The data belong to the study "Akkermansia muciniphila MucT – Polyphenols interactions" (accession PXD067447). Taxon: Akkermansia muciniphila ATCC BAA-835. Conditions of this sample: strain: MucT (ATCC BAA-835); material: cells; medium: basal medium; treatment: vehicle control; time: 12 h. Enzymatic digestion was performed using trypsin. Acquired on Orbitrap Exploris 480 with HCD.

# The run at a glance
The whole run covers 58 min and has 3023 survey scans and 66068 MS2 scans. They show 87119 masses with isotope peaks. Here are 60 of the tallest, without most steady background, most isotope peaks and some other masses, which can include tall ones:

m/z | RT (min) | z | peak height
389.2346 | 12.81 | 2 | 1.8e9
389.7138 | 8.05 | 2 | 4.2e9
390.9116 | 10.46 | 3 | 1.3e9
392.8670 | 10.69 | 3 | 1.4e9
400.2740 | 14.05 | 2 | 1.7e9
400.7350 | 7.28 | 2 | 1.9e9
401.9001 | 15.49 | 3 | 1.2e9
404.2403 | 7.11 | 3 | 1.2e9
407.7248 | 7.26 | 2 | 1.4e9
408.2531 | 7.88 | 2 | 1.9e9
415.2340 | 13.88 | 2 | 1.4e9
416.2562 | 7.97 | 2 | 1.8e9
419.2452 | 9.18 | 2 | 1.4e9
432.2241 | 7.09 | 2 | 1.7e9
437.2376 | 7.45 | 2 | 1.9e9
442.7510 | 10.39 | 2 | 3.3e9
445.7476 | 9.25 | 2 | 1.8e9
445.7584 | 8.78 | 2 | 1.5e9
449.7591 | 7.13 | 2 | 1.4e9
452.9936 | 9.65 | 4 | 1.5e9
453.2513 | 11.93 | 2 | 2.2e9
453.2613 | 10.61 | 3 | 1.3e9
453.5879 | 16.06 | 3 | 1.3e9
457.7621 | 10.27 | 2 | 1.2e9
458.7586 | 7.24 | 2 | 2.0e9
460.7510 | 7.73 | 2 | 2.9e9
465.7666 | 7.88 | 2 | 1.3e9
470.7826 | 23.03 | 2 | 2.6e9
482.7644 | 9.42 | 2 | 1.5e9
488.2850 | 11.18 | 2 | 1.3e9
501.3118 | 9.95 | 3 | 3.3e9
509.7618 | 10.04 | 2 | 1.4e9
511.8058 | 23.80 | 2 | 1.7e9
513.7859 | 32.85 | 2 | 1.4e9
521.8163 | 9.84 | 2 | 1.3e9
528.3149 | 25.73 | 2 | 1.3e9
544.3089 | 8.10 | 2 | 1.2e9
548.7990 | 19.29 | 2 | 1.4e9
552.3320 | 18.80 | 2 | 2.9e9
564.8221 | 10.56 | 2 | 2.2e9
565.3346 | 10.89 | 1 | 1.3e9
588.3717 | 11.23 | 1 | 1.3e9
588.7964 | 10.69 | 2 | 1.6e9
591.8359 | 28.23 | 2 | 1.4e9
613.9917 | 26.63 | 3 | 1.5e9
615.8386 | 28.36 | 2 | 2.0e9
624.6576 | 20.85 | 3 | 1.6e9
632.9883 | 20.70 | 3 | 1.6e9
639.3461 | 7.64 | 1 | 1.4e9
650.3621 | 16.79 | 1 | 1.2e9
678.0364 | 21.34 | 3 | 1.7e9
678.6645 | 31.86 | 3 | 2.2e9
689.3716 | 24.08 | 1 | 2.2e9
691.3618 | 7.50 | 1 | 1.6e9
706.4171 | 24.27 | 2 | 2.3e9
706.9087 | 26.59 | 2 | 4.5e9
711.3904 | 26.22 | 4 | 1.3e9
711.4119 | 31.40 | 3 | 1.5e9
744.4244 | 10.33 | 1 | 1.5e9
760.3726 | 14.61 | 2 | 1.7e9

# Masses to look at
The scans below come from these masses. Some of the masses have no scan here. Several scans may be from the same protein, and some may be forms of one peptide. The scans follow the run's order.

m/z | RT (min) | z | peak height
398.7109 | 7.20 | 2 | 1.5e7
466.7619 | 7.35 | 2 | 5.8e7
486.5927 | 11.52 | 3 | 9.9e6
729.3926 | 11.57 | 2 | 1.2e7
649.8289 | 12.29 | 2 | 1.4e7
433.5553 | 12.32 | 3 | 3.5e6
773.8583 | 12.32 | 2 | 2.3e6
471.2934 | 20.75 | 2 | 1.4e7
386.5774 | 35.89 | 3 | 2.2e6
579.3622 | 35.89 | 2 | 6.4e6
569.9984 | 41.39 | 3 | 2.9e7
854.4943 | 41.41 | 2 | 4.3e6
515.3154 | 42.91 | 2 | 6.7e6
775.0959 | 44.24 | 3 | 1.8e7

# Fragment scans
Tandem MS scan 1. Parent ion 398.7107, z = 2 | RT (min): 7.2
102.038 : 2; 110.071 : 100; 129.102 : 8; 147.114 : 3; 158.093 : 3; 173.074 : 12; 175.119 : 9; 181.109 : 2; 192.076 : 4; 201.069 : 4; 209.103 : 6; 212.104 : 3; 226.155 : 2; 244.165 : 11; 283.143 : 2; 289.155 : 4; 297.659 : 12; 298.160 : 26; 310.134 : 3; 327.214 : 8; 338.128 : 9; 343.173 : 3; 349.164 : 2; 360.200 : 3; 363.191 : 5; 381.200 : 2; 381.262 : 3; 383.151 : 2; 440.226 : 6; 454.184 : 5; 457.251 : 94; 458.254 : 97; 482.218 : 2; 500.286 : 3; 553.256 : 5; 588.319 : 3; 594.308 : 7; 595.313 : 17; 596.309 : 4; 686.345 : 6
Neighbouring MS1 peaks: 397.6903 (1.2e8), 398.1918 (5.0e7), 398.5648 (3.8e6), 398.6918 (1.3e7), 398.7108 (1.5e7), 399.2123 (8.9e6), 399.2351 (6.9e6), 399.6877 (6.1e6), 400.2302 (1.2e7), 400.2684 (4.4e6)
First choice: AHC(pam)AVPK - 0.75; or something else - 0.25
Protein: HNH Cas9-type domain-containing protein (Amuc_2010, B2UP49), if the peptide is right
Fragment annotation:
102.038 : 2 = n/a; 110.071 : 100 = immonium H; 129.102 : 8 = y1-H2O; 147.114 : 3 = y1; 158.093 : 3 = n/a; 173.074 : 12 = n/a; 175.119 : 9 = n/a; 181.109 : 2 = a2; 192.076 : 4 = n/a; 201.069 : 4 = n/a; 209.103 : 6 = b2; 212.104 : 3 = n/a; 226.155 : 2 = y2-H2O; 244.165 : 11 = y2; 283.143 : 2 = n/a; 289.155 : 4 = n/a; 297.659 : 12 = n/a; 298.160 : 26 = n/a; 310.134 : 3 = n/a; 327.214 : 8 = n/a; 338.128 : 9 = n/a; 343.173 : 3 = n/a; 349.164 : 2 = n/a; 360.200 : 3 = n/a; 363.191 : 5 = y6 2+; 381.200 : 2 = n/a; 381.262 : 3 = n/a; 383.151 : 2 = b3; 440.226 : 6 = n/a; 454.184 : 5 = b4; 457.251 : 94 = n/a; 458.254 : 97 = n/a; 482.218 : 2 = int HC(pam)AV; 500.286 : 3 = n/a; 553.256 : 5 = b5; 588.319 : 3 = y5; 594.308 : 7 = n/a; 595.313 : 17 = n/a; 596.309 : 4 = n/a; 686.345 : 6 = n/a

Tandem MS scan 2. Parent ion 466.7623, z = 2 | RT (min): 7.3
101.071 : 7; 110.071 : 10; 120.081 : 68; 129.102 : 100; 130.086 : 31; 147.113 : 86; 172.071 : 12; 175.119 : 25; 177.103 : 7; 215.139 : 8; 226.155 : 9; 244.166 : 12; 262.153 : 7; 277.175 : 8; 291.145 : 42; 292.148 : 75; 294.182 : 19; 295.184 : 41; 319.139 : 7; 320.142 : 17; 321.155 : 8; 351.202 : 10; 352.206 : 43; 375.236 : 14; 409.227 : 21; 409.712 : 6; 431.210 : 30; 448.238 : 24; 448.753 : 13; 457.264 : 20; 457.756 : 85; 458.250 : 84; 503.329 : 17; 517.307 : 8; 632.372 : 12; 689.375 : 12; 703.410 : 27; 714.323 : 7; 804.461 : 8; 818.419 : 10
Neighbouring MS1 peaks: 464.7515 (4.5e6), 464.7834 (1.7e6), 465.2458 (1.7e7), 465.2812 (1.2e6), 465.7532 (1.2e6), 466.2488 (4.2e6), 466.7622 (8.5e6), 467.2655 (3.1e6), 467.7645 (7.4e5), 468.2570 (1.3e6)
First choice: QTAEKLSR - 0.99
Protein: Universal stress protein (Amuc_0071, B2ULC7)
Fragment annotation:
101.071 : 7 = a1; 110.071 : 10 = n/a; 120.081 : 68 = n/a; 129.102 : 100 = n/a; 130.086 : 31 = n/a; 147.113 : 86 = n/a; 172.071 : 12 = n/a; 175.119 : 25 = y1; 177.103 : 7 = n/a; 215.139 : 8 = n/a; 226.155 : 9 = n/a; 244.166 : 12 = n/a; 262.153 : 7 = y2; 277.175 : 8 = n/a; 291.145 : 42 = n/a; 292.148 : 75 = n/a; 294.182 : 19 = n/a; 295.184 : 41 = n/a; 319.139 : 7 = n/a; 320.142 : 17 = n/a; 321.155 : 8 = n/a; 351.202 : 10 = n/a; 352.206 : 43 = y6 2+; 375.236 : 14 = y3; 409.227 : 21 = n/a; 409.712 : 6 = n/a; 431.210 : 30 = n/a; 448.238 : 24 = n/a; 448.753 : 13 = n/a; 457.264 : 20 = n/a; 457.756 : 85 = p-H2O 2+; 458.250 : 84 = p-NH3 2+; 503.329 : 17 = y4; 517.307 : 8 = n/a; 632.372 : 12 = y5; 689.375 : 12 = n/a; 703.410 : 27 = y6; 714.323 : 7 = n/a; 804.461 : 8 = y7; 818.419 : 10 = n/a

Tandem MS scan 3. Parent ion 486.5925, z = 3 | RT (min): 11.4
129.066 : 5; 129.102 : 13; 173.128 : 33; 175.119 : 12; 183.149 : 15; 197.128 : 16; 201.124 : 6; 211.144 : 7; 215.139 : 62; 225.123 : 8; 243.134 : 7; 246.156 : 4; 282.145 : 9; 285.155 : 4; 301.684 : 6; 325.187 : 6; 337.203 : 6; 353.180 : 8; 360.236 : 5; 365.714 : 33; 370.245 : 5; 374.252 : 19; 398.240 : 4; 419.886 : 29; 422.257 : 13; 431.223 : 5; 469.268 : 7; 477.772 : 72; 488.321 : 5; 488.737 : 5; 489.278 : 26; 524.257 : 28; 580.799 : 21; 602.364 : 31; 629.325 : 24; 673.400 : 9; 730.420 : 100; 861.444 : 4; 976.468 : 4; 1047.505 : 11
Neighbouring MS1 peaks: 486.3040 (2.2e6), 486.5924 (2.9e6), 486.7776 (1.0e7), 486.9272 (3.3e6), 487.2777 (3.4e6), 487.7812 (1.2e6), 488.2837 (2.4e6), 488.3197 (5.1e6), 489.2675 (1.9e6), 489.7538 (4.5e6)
First choice: SLPLADDEEKGKR - 0.99
Protein: Acyltransferase 3 domain-containing protein (Amuc_1390, B2UKU1)
Fragment annotation:
129.066 : 5 = n/a; 129.102 : 13 = n/a; 173.128 : 33 = a2; 175.119 : 12 = y1; 183.149 : 15 = n/a; 197.128 : 16 = n/a; 201.124 : 6 = b2; 211.144 : 7 = n/a; 215.139 : 62 = n/a; 225.123 : 8 = n/a; 243.134 : 7 = n/a; 246.156 : 4 = n/a; 282.145 : 9 = n/a; 285.155 : 4 = n/a; 301.684 : 6 = n/a; 325.187 : 6 = n/a; 337.203 : 6 = n/a; 353.180 : 8 = n/a; 360.236 : 5 = y3; 365.714 : 33 = n/a; 370.245 : 5 = n/a; 374.252 : 19 = n/a; 398.240 : 4 = n/a; 419.886 : 29 = y11 3+; 422.257 : 13 = n/a; 431.223 : 5 = y7 2+; 469.268 : 7 = n/a; 477.772 : 72 = n/a; 488.321 : 5 = n/a; 488.737 : 5 = y8 2+; 489.278 : 26 = n/a; 524.257 : 28 = y9 2+; 580.799 : 21 = y10 2+; 602.364 : 31 = n/a; 629.325 : 24 = y11 2+; 673.400 : 9 = n/a; 730.420 : 100 = n/a; 861.444 : 4 = y7; 976.468 : 4 = y8; 1047.505 : 11 = y9
Probably co-isolated: EIGALDKAR [z=2] - b2 243.134; y2 246.156; y3 374.252; y4 489.278; y5 602.364; y6 673.400; y7 730.420

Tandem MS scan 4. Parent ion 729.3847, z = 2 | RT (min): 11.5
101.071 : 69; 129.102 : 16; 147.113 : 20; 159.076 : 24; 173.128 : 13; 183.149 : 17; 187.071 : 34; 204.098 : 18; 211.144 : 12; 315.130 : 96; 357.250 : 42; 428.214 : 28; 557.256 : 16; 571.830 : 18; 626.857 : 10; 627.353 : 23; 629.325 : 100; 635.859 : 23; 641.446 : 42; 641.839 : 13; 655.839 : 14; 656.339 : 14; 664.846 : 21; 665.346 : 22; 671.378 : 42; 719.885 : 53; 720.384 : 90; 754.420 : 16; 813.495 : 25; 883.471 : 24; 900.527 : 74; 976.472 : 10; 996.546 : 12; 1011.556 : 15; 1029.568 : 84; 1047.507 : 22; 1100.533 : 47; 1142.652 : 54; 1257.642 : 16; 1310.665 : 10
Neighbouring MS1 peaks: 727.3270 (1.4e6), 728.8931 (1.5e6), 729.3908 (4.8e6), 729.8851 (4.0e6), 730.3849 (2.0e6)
Same neutral mass as scan 3, in a different charge state and at about the same time. Recurring here: that scan's y8, y9 and y11 2+.
First choice: SLPLADDEEKGKR - 0.90
Protein: Acyltransferase 3 domain-containing protein (Amuc_1390, B2UKU1)
Fragment annotation:
101.071 : 69 = n/a; 129.102 : 16 = n/a; 147.113 : 20 = n/a; 159.076 : 24 = n/a; 173.128 : 13 = a2; 183.149 : 17 = n/a; 187.071 : 34 = n/a; 204.098 : 18 = n/a; 211.144 : 12 = n/a; 315.130 : 96 = n/a; 357.250 : 42 = n/a; 428.214 : 28 = n/a; 557.256 : 16 = n/a; 571.830 : 18 = n/a; 626.857 : 10 = n/a; 627.353 : 23 = n/a; 629.325 : 100 = y11 2+; 635.859 : 23 = n/a; 641.446 : 42 = n/a; 641.839 : 13 = n/a; 655.839 : 14 = n/a; 656.339 : 14 = n/a; 664.846 : 21 = n/a; 665.346 : 22 = n/a; 671.378 : 42 = n/a; 719.885 : 53 = n/a; 720.384 : 90 = p-H2O 2+; 754.420 : 16 = n/a; 813.495 : 25 = n/a; 883.471 : 24 = n/a; 900.527 : 74 = n/a; 976.472 : 10 = y8; 996.546 : 12 = n/a; 1011.556 : 15 = n/a; 1029.568 : 84 = n/a; 1047.507 : 22 = y9; 1100.533 : 47 = n/a; 1142.652 : 54 = n/a; 1257.642 : 16 = y11; 1310.665 : 10 = n/a

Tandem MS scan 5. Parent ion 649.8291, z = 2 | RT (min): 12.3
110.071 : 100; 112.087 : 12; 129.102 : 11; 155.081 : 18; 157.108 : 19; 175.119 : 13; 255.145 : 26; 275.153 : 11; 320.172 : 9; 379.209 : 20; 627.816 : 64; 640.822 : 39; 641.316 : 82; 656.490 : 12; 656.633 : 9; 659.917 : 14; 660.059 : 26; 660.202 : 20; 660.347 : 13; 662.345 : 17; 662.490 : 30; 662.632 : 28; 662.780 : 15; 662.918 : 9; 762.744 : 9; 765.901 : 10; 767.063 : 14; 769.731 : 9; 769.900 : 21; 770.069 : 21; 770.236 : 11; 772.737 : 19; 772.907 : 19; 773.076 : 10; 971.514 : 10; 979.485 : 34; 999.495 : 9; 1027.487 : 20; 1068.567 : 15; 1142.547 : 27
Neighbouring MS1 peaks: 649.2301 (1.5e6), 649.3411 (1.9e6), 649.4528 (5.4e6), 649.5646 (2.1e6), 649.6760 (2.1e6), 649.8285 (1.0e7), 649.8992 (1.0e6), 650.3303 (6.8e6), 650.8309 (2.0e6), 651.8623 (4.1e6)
First choice: RYPTSYTGTPR - 0.90
Protein: HNH Cas9-type domain-containing protein (Amuc_2010, B2UP49)
Fragment annotation:
110.071 : 100 = n/a; 112.087 : 12 = immonium R-NH3; 129.102 : 11 = n/a; 155.081 : 18 = n/a; 157.108 : 19 = y1-H2O; 175.119 : 13 = y1; 255.145 : 26 = y2-NH3; 275.153 : 11 = n/a; 320.172 : 9 = b2; 379.209 : 20 = n/a; 627.816 : 64 = n/a; 640.822 : 39 = p-H2O 2+; 641.316 : 82 = p-NH3 2+; 656.490 : 12 = n/a; 656.633 : 9 = n/a; 659.917 : 14 = n/a; 660.059 : 26 = n/a; 660.202 : 20 = n/a; 660.347 : 13 = n/a; 662.345 : 17 = n/a; 662.490 : 30 = n/a; 662.632 : 28 = n/a; 662.780 : 15 = n/a; 662.918 : 9 = n/a; 762.744 : 9 = n/a; 765.901 : 10 = n/a; 767.063 : 14 = n/a; 769.731 : 9 = n/a; 769.900 : 21 = n/a; 770.069 : 21 = n/a; 770.236 : 11 = n/a; 772.737 : 19 = n/a; 772.907 : 19 = n/a; 773.076 : 10 = n/a; 971.514 : 10 = n/a; 979.485 : 34 = y9; 999.495 : 9 = a9; 1027.487 : 20 = b9; 1068.567 : 15 = n/a; 1142.547 : 27 = y10

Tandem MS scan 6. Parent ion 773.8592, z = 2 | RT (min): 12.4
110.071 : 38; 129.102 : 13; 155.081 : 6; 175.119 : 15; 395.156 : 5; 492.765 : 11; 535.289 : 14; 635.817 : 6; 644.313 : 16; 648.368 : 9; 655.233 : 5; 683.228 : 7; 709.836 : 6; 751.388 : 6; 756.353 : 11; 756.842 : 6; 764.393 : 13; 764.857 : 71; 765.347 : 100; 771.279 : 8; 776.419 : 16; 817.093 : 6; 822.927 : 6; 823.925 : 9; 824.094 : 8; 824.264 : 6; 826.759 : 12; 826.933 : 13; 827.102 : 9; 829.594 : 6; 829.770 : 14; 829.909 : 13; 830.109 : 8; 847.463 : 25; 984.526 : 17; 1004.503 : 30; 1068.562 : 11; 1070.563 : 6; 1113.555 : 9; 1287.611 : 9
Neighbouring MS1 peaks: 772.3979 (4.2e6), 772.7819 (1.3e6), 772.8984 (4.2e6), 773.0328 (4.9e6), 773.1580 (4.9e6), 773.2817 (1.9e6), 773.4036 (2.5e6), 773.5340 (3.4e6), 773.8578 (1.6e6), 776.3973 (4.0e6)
First choice: QMC(pam)EHAQLSSSVR - 0.90
Protein: Transcriptional regulator MraZ (mraZ, B2UPK9)
Fragment annotation:
110.071 : 38 = immonium H; 129.102 : 13 = n/a; 155.081 : 6 = n/a; 175.119 : 15 = y1; 395.156 : 5 = n/a; 492.765 : 11 = y9 2+; 535.289 : 14 = y5; 635.817 : 6 = n/a; 644.313 : 16 = y11 2+; 648.368 : 9 = y6; 655.233 : 5 = n/a; 683.228 : 7 = b5-NH3; 709.836 : 6 = y12 2+; 751.388 : 6 = n/a; 756.353 : 11 = n/a; 756.842 : 6 = n/a; 764.393 : 13 = n/a; 764.857 : 71 = p-H2O 2+; 765.347 : 100 = p-NH3 2+; 771.279 : 8 = b6; 776.419 : 16 = y7; 817.093 : 6 = n/a; 822.927 : 6 = n/a; 823.925 : 9 = n/a; 824.094 : 8 = n/a; 824.264 : 6 = n/a; 826.759 : 12 = n/a; 826.933 : 13 = n/a; 827.102 : 9 = n/a; 829.594 : 6 = n/a; 829.770 : 14 = n/a; 829.909 : 13 = n/a; 830.109 : 8 = n/a; 847.463 : 25 = y8; 984.526 : 17 = y9; 1004.503 : 30 = n/a; 1068.562 : 11 = n/a; 1070.563 : 6 = n/a; 1113.555 : 9 = y10; 1287.611 : 9 = y11

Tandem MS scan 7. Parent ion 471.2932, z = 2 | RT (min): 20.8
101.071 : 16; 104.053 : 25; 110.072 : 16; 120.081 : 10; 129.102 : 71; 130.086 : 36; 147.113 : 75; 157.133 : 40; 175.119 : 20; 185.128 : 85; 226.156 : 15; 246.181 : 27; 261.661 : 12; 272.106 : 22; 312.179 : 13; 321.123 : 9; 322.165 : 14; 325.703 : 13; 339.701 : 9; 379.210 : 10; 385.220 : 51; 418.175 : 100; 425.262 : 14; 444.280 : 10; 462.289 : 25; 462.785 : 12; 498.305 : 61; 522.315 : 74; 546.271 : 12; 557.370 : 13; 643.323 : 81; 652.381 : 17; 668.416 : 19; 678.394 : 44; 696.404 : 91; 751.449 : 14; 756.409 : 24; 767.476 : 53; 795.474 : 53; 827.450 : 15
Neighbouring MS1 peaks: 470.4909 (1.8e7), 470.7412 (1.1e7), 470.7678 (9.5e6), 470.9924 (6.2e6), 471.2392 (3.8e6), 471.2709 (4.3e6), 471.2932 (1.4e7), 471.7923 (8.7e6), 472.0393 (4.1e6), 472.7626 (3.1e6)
First choice: RLDLPTVK - 0.98
Protein: Transcriptional regulator MraZ (mraZ, B2UPK9)
Fragment annotation:
101.071 : 16 = n/a; 104.053 : 25 = n/a; 110.072 : 16 = n/a; 120.081 : 10 = n/a; 129.102 : 71 = y1-H2O; 130.086 : 36 = y1-NH3; 147.113 : 75 = y1; 157.133 : 40 = n/a; 175.119 : 20 = n/a; 185.128 : 85 = n/a; 226.156 : 15 = n/a; 246.181 : 27 = y2; 261.661 : 12 = n/a; 272.106 : 22 = n/a; 312.179 : 13 = n/a; 321.123 : 9 = n/a; 322.165 : 14 = n/a; 325.703 : 13 = n/a; 339.701 : 9 = b6-H2O 2+; 379.210 : 10 = n/a; 385.220 : 51 = b3; 418.175 : 100 = n/a; 425.262 : 14 = n/a; 444.280 : 10 = y4; 462.289 : 25 = p-H2O 2+; 462.785 : 12 = p-NH3 2+; 498.305 : 61 = b4; 522.315 : 74 = n/a; 546.271 : 12 = n/a; 557.370 : 13 = y5; 643.323 : 81 = n/a; 652.381 : 17 = n/a; 668.416 : 19 = n/a; 678.394 : 44 = b6-H2O; 696.404 : 91 = b6; 751.449 : 14 = n/a; 756.409 : 24 = n/a; 767.476 : 53 = a7; 795.474 : 53 = b7; 827.450 : 15 = n/a

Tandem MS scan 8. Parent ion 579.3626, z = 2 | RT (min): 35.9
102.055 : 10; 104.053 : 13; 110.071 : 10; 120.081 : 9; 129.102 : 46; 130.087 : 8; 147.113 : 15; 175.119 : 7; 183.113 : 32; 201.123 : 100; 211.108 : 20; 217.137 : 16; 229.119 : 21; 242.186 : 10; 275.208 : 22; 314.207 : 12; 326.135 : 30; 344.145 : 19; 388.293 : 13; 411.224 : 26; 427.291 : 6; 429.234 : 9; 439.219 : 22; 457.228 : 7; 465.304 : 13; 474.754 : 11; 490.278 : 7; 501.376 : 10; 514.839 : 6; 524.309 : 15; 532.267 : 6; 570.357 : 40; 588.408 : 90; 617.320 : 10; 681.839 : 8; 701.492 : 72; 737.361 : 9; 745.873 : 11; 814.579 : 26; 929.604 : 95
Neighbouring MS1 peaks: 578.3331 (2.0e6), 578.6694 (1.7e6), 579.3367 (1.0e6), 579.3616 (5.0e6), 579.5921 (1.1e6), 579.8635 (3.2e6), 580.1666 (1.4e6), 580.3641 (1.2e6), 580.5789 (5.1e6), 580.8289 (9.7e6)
First choice: EVDLISLLKK - 0.99
Protein: HNH Cas9-type domain-containing protein (Amuc_2010, B2UP49)
Fragment annotation:
102.055 : 10 = a1; 104.053 : 13 = n/a; 110.071 : 10 = n/a; 120.081 : 9 = n/a; 129.102 : 46 = y1-H2O; 130.087 : 8 = y1-NH3; 147.113 : 15 = y1; 175.119 : 7 = n/a; 183.113 : 32 = n/a; 201.123 : 100 = a2; 211.108 : 20 = b2-H2O; 217.137 : 16 = n/a; 229.119 : 21 = b2; 242.186 : 10 = int LK; 275.208 : 22 = y2; 314.207 : 12 = int LIS; 326.135 : 30 = b3-H2O; 344.145 : 19 = b3; 388.293 : 13 = y3; 411.224 : 26 = n/a; 427.291 : 6 = int LISL; 429.234 : 9 = a4; 439.219 : 22 = b4-H2O; 457.228 : 7 = b4; 465.304 : 13 = y8 2+; 474.754 : 11 = n/a; 490.278 : 7 = n/a; 501.376 : 10 = y4; 514.839 : 6 = y9 2+; 524.309 : 15 = n/a; 532.267 : 6 = n/a; 570.357 : 40 = p-H2O 2+; 588.408 : 90 = y5; 617.320 : 10 = n/a; 681.839 : 8 = n/a; 701.492 : 72 = y6; 737.361 : 9 = n/a; 745.873 : 11 = n/a; 814.579 : 26 = y7; 929.604 : 95 = y8

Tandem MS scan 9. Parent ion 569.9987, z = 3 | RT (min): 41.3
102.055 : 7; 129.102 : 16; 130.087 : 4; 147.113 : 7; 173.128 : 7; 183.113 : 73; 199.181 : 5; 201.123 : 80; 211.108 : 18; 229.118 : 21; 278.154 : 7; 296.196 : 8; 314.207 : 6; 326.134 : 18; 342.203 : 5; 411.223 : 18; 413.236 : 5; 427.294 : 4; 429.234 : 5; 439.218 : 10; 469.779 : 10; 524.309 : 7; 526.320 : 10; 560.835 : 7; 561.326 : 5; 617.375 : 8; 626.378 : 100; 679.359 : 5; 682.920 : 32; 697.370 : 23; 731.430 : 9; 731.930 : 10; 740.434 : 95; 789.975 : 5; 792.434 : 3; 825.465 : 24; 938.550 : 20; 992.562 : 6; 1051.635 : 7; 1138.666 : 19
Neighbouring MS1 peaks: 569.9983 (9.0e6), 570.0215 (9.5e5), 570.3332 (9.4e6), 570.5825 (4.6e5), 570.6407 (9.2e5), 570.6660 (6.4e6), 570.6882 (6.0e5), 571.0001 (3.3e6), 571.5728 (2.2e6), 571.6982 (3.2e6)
Relative to scan 8, this peptide measures about 550.26 Da heavier. Recurring here: scan 8's b2 and y1. Shifted by that mass, divided by the ion's charge: scan 8's y2 to 825.465 (y6 here), y3 to 938.550 (y7 here), y4 to 1051.635 (y8 here), y5 to 1138.666 (y9 here), y8 2+ to 740.434 (y12 2+ here).
First choice: EVDLISLLKKYQMK - 0.99
Protein: HNH Cas9-type domain-containing protein (Amuc_2010, B2UP49)
Fragment annotation:
102.055 : 7 = a1; 129.102 : 16 = y1-H2O; 130.087 : 4 = y1-NH3; 147.113 : 7 = y1; 173.128 : 7 = n/a; 183.113 : 73 = n/a; 199.181 : 5 = n/a; 201.123 : 80 = a2; 211.108 : 18 = b2-H2O; 229.118 : 21 = b2; 278.154 : 7 = y2; 296.196 : 8 = int LIS-H2O; 314.207 : 6 = int LIS; 326.134 : 18 = b3-H2O; 342.203 : 5 = int DLI; 411.223 : 18 = n/a; 413.236 : 5 = y6 2+; 427.294 : 4 = int LISL; 429.234 : 5 = int DLIS; 439.218 : 10 = b4-H2O; 469.779 : 10 = y7 2+; 524.309 : 7 = n/a; 526.320 : 10 = y8 2+; 560.835 : 7 = y9-H2O 2+; 561.326 : 5 = y9-NH3 2+; 617.375 : 8 = y10-H2O 2+; 626.378 : 100 = y10 2+; 679.359 : 5 = n/a; 682.920 : 32 = y11 2+; 697.370 : 23 = y5; 731.430 : 9 = y12-H2O 2+; 731.930 : 10 = y12-H2O 2+ isotope; 740.434 : 95 = y12 2+; 789.975 : 5 = y13 2+; 792.434 : 3 = n/a; 825.465 : 24 = y6; 938.550 : 20 = y7; 992.562 : 6 = n/a; 1051.635 : 7 = y8; 1138.666 : 19 = y9

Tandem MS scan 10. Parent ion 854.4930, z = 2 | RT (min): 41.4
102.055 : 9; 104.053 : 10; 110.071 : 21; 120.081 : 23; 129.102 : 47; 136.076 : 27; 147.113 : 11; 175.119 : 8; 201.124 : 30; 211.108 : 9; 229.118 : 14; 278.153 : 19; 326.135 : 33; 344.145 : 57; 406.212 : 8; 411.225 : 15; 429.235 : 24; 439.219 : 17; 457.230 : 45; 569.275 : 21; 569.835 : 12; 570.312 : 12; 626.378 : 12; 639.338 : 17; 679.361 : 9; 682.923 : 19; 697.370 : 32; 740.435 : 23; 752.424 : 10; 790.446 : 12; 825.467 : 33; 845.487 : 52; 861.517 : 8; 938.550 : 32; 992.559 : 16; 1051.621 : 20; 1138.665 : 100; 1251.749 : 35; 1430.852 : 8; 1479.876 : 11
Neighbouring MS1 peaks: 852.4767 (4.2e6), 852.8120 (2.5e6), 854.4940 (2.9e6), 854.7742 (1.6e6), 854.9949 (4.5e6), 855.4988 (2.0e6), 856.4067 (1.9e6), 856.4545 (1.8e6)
The same neutral mass as scan 9, at another charge and at about the same time. Recurring here: that scan's y2, y5, y6, y7, y9, y10 2+, y11 2+ and y12 2+.
First choice: EVDLISLLKKYQMK - 0.99
Protein: HNH Cas9-type domain-containing protein (Amuc_2010, B2UP49)
Fragment annotation:
102.055 : 9 = a1; 104.053 : 10 = immonium M; 110.071 : 21 = n/a; 120.081 : 23 = n/a; 129.102 : 47 = y1-H2O; 136.076 : 27 = immonium Y; 147.113 : 11 = y1; 175.119 : 8 = n/a; 201.124 : 30 = a2; 211.108 : 9 = b2-H2O; 229.118 : 14 = b2; 278.153 : 19 = y2; 326.135 : 33 = b3-H2O; 344.145 : 57 = b3; 406.212 : 8 = y3; 411.225 : 15 = n/a; 429.235 : 24 = a4; 439.219 : 17 = b4-H2O; 457.230 : 45 = b4; 569.275 : 21 = y4; 569.835 : 12 = y9 2+; 570.312 : 12 = b5; 626.378 : 12 = y10 2+; 639.338 : 17 = b6-H2O; 679.361 : 9 = n/a; 682.923 : 19 = y11 2+; 697.370 : 32 = y5; 740.435 : 23 = y12 2+; 752.424 : 10 = b7-H2O; 790.446 : 12 = n/a; 825.467 : 33 = y6; 845.487 : 52 = p-H2O 2+; 861.517 : 8 = n/a; 938.550 : 32 = y7; 992.559 : 16 = n/a; 1051.621 : 20 = n/a; 1138.665 : 100 = y9; 1251.749 : 35 = y10; 1430.852 : 8 = n/a; 1479.876 : 11 = n/a

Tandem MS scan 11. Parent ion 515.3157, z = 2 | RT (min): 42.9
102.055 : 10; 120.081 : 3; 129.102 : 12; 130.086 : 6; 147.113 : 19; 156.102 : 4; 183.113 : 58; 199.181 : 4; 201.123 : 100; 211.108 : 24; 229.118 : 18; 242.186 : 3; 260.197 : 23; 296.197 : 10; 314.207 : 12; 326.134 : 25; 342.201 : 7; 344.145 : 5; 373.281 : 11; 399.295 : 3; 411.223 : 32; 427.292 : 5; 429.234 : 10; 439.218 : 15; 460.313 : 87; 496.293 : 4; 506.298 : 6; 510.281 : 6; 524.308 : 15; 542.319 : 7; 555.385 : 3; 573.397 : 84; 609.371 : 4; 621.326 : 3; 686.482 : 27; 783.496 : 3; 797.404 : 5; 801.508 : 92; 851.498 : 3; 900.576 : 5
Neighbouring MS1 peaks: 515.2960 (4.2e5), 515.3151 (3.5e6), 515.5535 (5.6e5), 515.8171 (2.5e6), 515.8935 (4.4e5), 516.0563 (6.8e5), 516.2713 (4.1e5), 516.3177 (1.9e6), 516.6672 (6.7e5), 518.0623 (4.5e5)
Against scan 8, the neutral mass is about 128.09 Da lighter. The peaks in common include scan 8's b2, b3 and y1. Moved by the same mass: that scan's y3 to 260.197 (y2 here), y4 to 373.281 (y3 here), y5 to 460.313 (y4 here), y6 to 573.397 (y5 here), y7 to 686.482 (y6 here).
First choice: EVDLISLLK - 0.99
Protein: HNH Cas9-type domain-containing protein (Amuc_2010, B2UP49)
Fragment annotation:
102.055 : 10 = a1; 120.081 : 3 = n/a; 129.102 : 12 = y1-H2O; 130.086 : 6 = y1-NH3; 147.113 : 19 = y1; 156.102 : 4 = n/a; 183.113 : 58 = n/a; 199.181 : 4 = n/a; 201.123 : 100 = a2; 211.108 : 24 = b2-H2O; 229.118 : 18 = b2; 242.186 : 3 = y2-H2O; 260.197 : 23 = y2; 296.197 : 10 = int LIS-H2O; 314.207 : 12 = int LIS; 326.134 : 25 = b3-H2O; 342.201 : 7 = int DLI; 344.145 : 5 = b3; 373.281 : 11 = y3; 399.295 : 3 = n/a; 411.223 : 32 = n/a; 427.292 : 5 = int LISL; 429.234 : 10 = int DLIS; 439.218 : 15 = b4-H2O; 460.313 : 87 = y4; 496.293 : 4 = n/a; 506.298 : 6 = n/a; 510.281 : 6 = n/a; 524.308 : 15 = n/a; 542.319 : 7 = n/a; 555.385 : 3 = y5-H2O; 573.397 : 84 = y5; 609.371 : 4 = n/a; 621.326 : 3 = n/a; 686.482 : 27 = y6; 783.496 : 3 = y7-H2O; 797.404 : 5 = n/a; 801.508 : 92 = y7; 851.498 : 3 = n/a; 900.576 : 5 = y8

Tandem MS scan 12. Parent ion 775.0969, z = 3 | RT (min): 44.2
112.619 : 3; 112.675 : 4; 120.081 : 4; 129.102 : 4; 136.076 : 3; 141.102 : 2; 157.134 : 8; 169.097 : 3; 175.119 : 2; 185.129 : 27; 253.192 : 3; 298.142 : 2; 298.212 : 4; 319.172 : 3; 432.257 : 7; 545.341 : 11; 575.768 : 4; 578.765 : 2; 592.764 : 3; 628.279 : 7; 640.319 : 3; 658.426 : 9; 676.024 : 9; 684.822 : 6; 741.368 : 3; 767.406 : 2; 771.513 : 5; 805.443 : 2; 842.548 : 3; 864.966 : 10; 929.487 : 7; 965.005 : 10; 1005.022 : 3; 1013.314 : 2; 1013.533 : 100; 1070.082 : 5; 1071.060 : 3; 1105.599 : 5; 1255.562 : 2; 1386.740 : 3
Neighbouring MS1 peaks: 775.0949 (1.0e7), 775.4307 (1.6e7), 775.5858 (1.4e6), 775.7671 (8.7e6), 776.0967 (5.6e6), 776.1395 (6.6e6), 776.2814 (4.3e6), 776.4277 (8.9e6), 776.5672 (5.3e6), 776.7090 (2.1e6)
First choice: IAIPAEWRPSEGC(pam)ALLLLSGR - 0.70; or something else - 0.30
Protein: Transcriptional regulator MraZ (mraZ, B2UPK9), if the peptide is right
Fragment annotation:
112.619 : 3 = n/a; 112.675 : 4 = n/a; 120.081 : 4 = n/a; 129.102 : 4 = n/a; 136.076 : 3 = n/a; 141.102 : 2 = int PA-CO; 157.134 : 8 = a2; 169.097 : 3 = int PA; 175.119 : 2 = y1; 185.129 : 27 = b2; 253.192 : 3 = n/a; 298.142 : 2 = int PAE; 298.212 : 4 = b3; 319.172 : 3 = y3; 432.257 : 7 = y4; 545.341 : 11 = y5; 575.768 : 4 = n/a; 578.765 : 2 = n/a; 592.764 : 3 = n/a; 628.279 : 7 = n/a; 640.319 : 3 = int PAEWR; 658.426 : 9 = y6; 676.024 : 9 = y18 3+; 684.822 : 6 = n/a; 741.368 : 3 = b13 2+; 767.406 : 2 = n/a; 771.513 : 5 = y7; 805.443 : 2 = n/a; 842.548 : 3 = y8; 864.966 : 10 = y15 2+; 929.487 : 7 = y16 2+; 965.005 : 10 = y17 2+; 1005.022 : 3 = y18-NH3 2+; 1013.314 : 2 = n/a; 1013.533 : 100 = y18 2+; 1070.082 : 5 = y19 2+; 1071.060 : 3 = n/a; 1105.599 : 5 = y20 2+; 1255.562 : 2 = n/a; 1386.740 : 3 = y13

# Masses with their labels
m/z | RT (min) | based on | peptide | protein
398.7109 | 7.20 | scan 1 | AHC(pam)AVPK (uncertain) | HNH Cas9-type domain-containing protein (B2UP49), if the peptide is right
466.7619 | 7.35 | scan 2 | QTAEKLSR | Universal stress protein (B2ULC7)
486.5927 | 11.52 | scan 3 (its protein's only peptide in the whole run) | SLPLADDEEKGKR | Acyltransferase 3 domain-containing protein (B2UKU1) (rests on one peptide)
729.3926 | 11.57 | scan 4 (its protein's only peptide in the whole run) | SLPLADDEEKGKR | Acyltransferase 3 domain-containing protein (B2UKU1) (rests on one peptide)
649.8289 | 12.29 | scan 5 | RYPTSYTGTPR | HNH Cas9-type domain-containing protein (B2UP49)
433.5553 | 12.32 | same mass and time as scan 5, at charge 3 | RYPTSYTGTPR | HNH Cas9-type domain-containing protein (B2UP49)
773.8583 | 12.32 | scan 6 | QMC(pam)EHAQLSSSVR | mraZ
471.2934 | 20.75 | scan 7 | RLDLPTVK | mraZ
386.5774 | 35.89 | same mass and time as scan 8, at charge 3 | EVDLISLLKK | HNH Cas9-type domain-containing protein (B2UP49)
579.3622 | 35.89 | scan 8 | EVDLISLLKK | HNH Cas9-type domain-containing protein (B2UP49)
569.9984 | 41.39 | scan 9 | EVDLISLLKKYQMK | HNH Cas9-type domain-containing protein (B2UP49)
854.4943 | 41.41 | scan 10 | EVDLISLLKKYQMK | HNH Cas9-type domain-containing protein (B2UP49)
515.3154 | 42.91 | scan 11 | EVDLISLLK | HNH Cas9-type domain-containing protein (B2UP49)
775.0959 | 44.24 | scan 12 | IAIPAEWRPSEGC(pam)ALLLLSGR (uncertain) | mraZ, if the peptide is right

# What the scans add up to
- Scans 5, 8, 9, 10 and 11: 4 peptides of HNH Cas9-type domain-containing protein (Amuc_2010, B2UP49). These scans cover residues 1077-1101 of its 1101 residues. Scan 1 may belong here too.
- Scans 6 and 7: 2 peptides of Transcriptional regulator MraZ (mraZ, B2UPK9). These scans cover residues 43-50 and 102-114 of its 151 residues. Scan 12 may belong here too.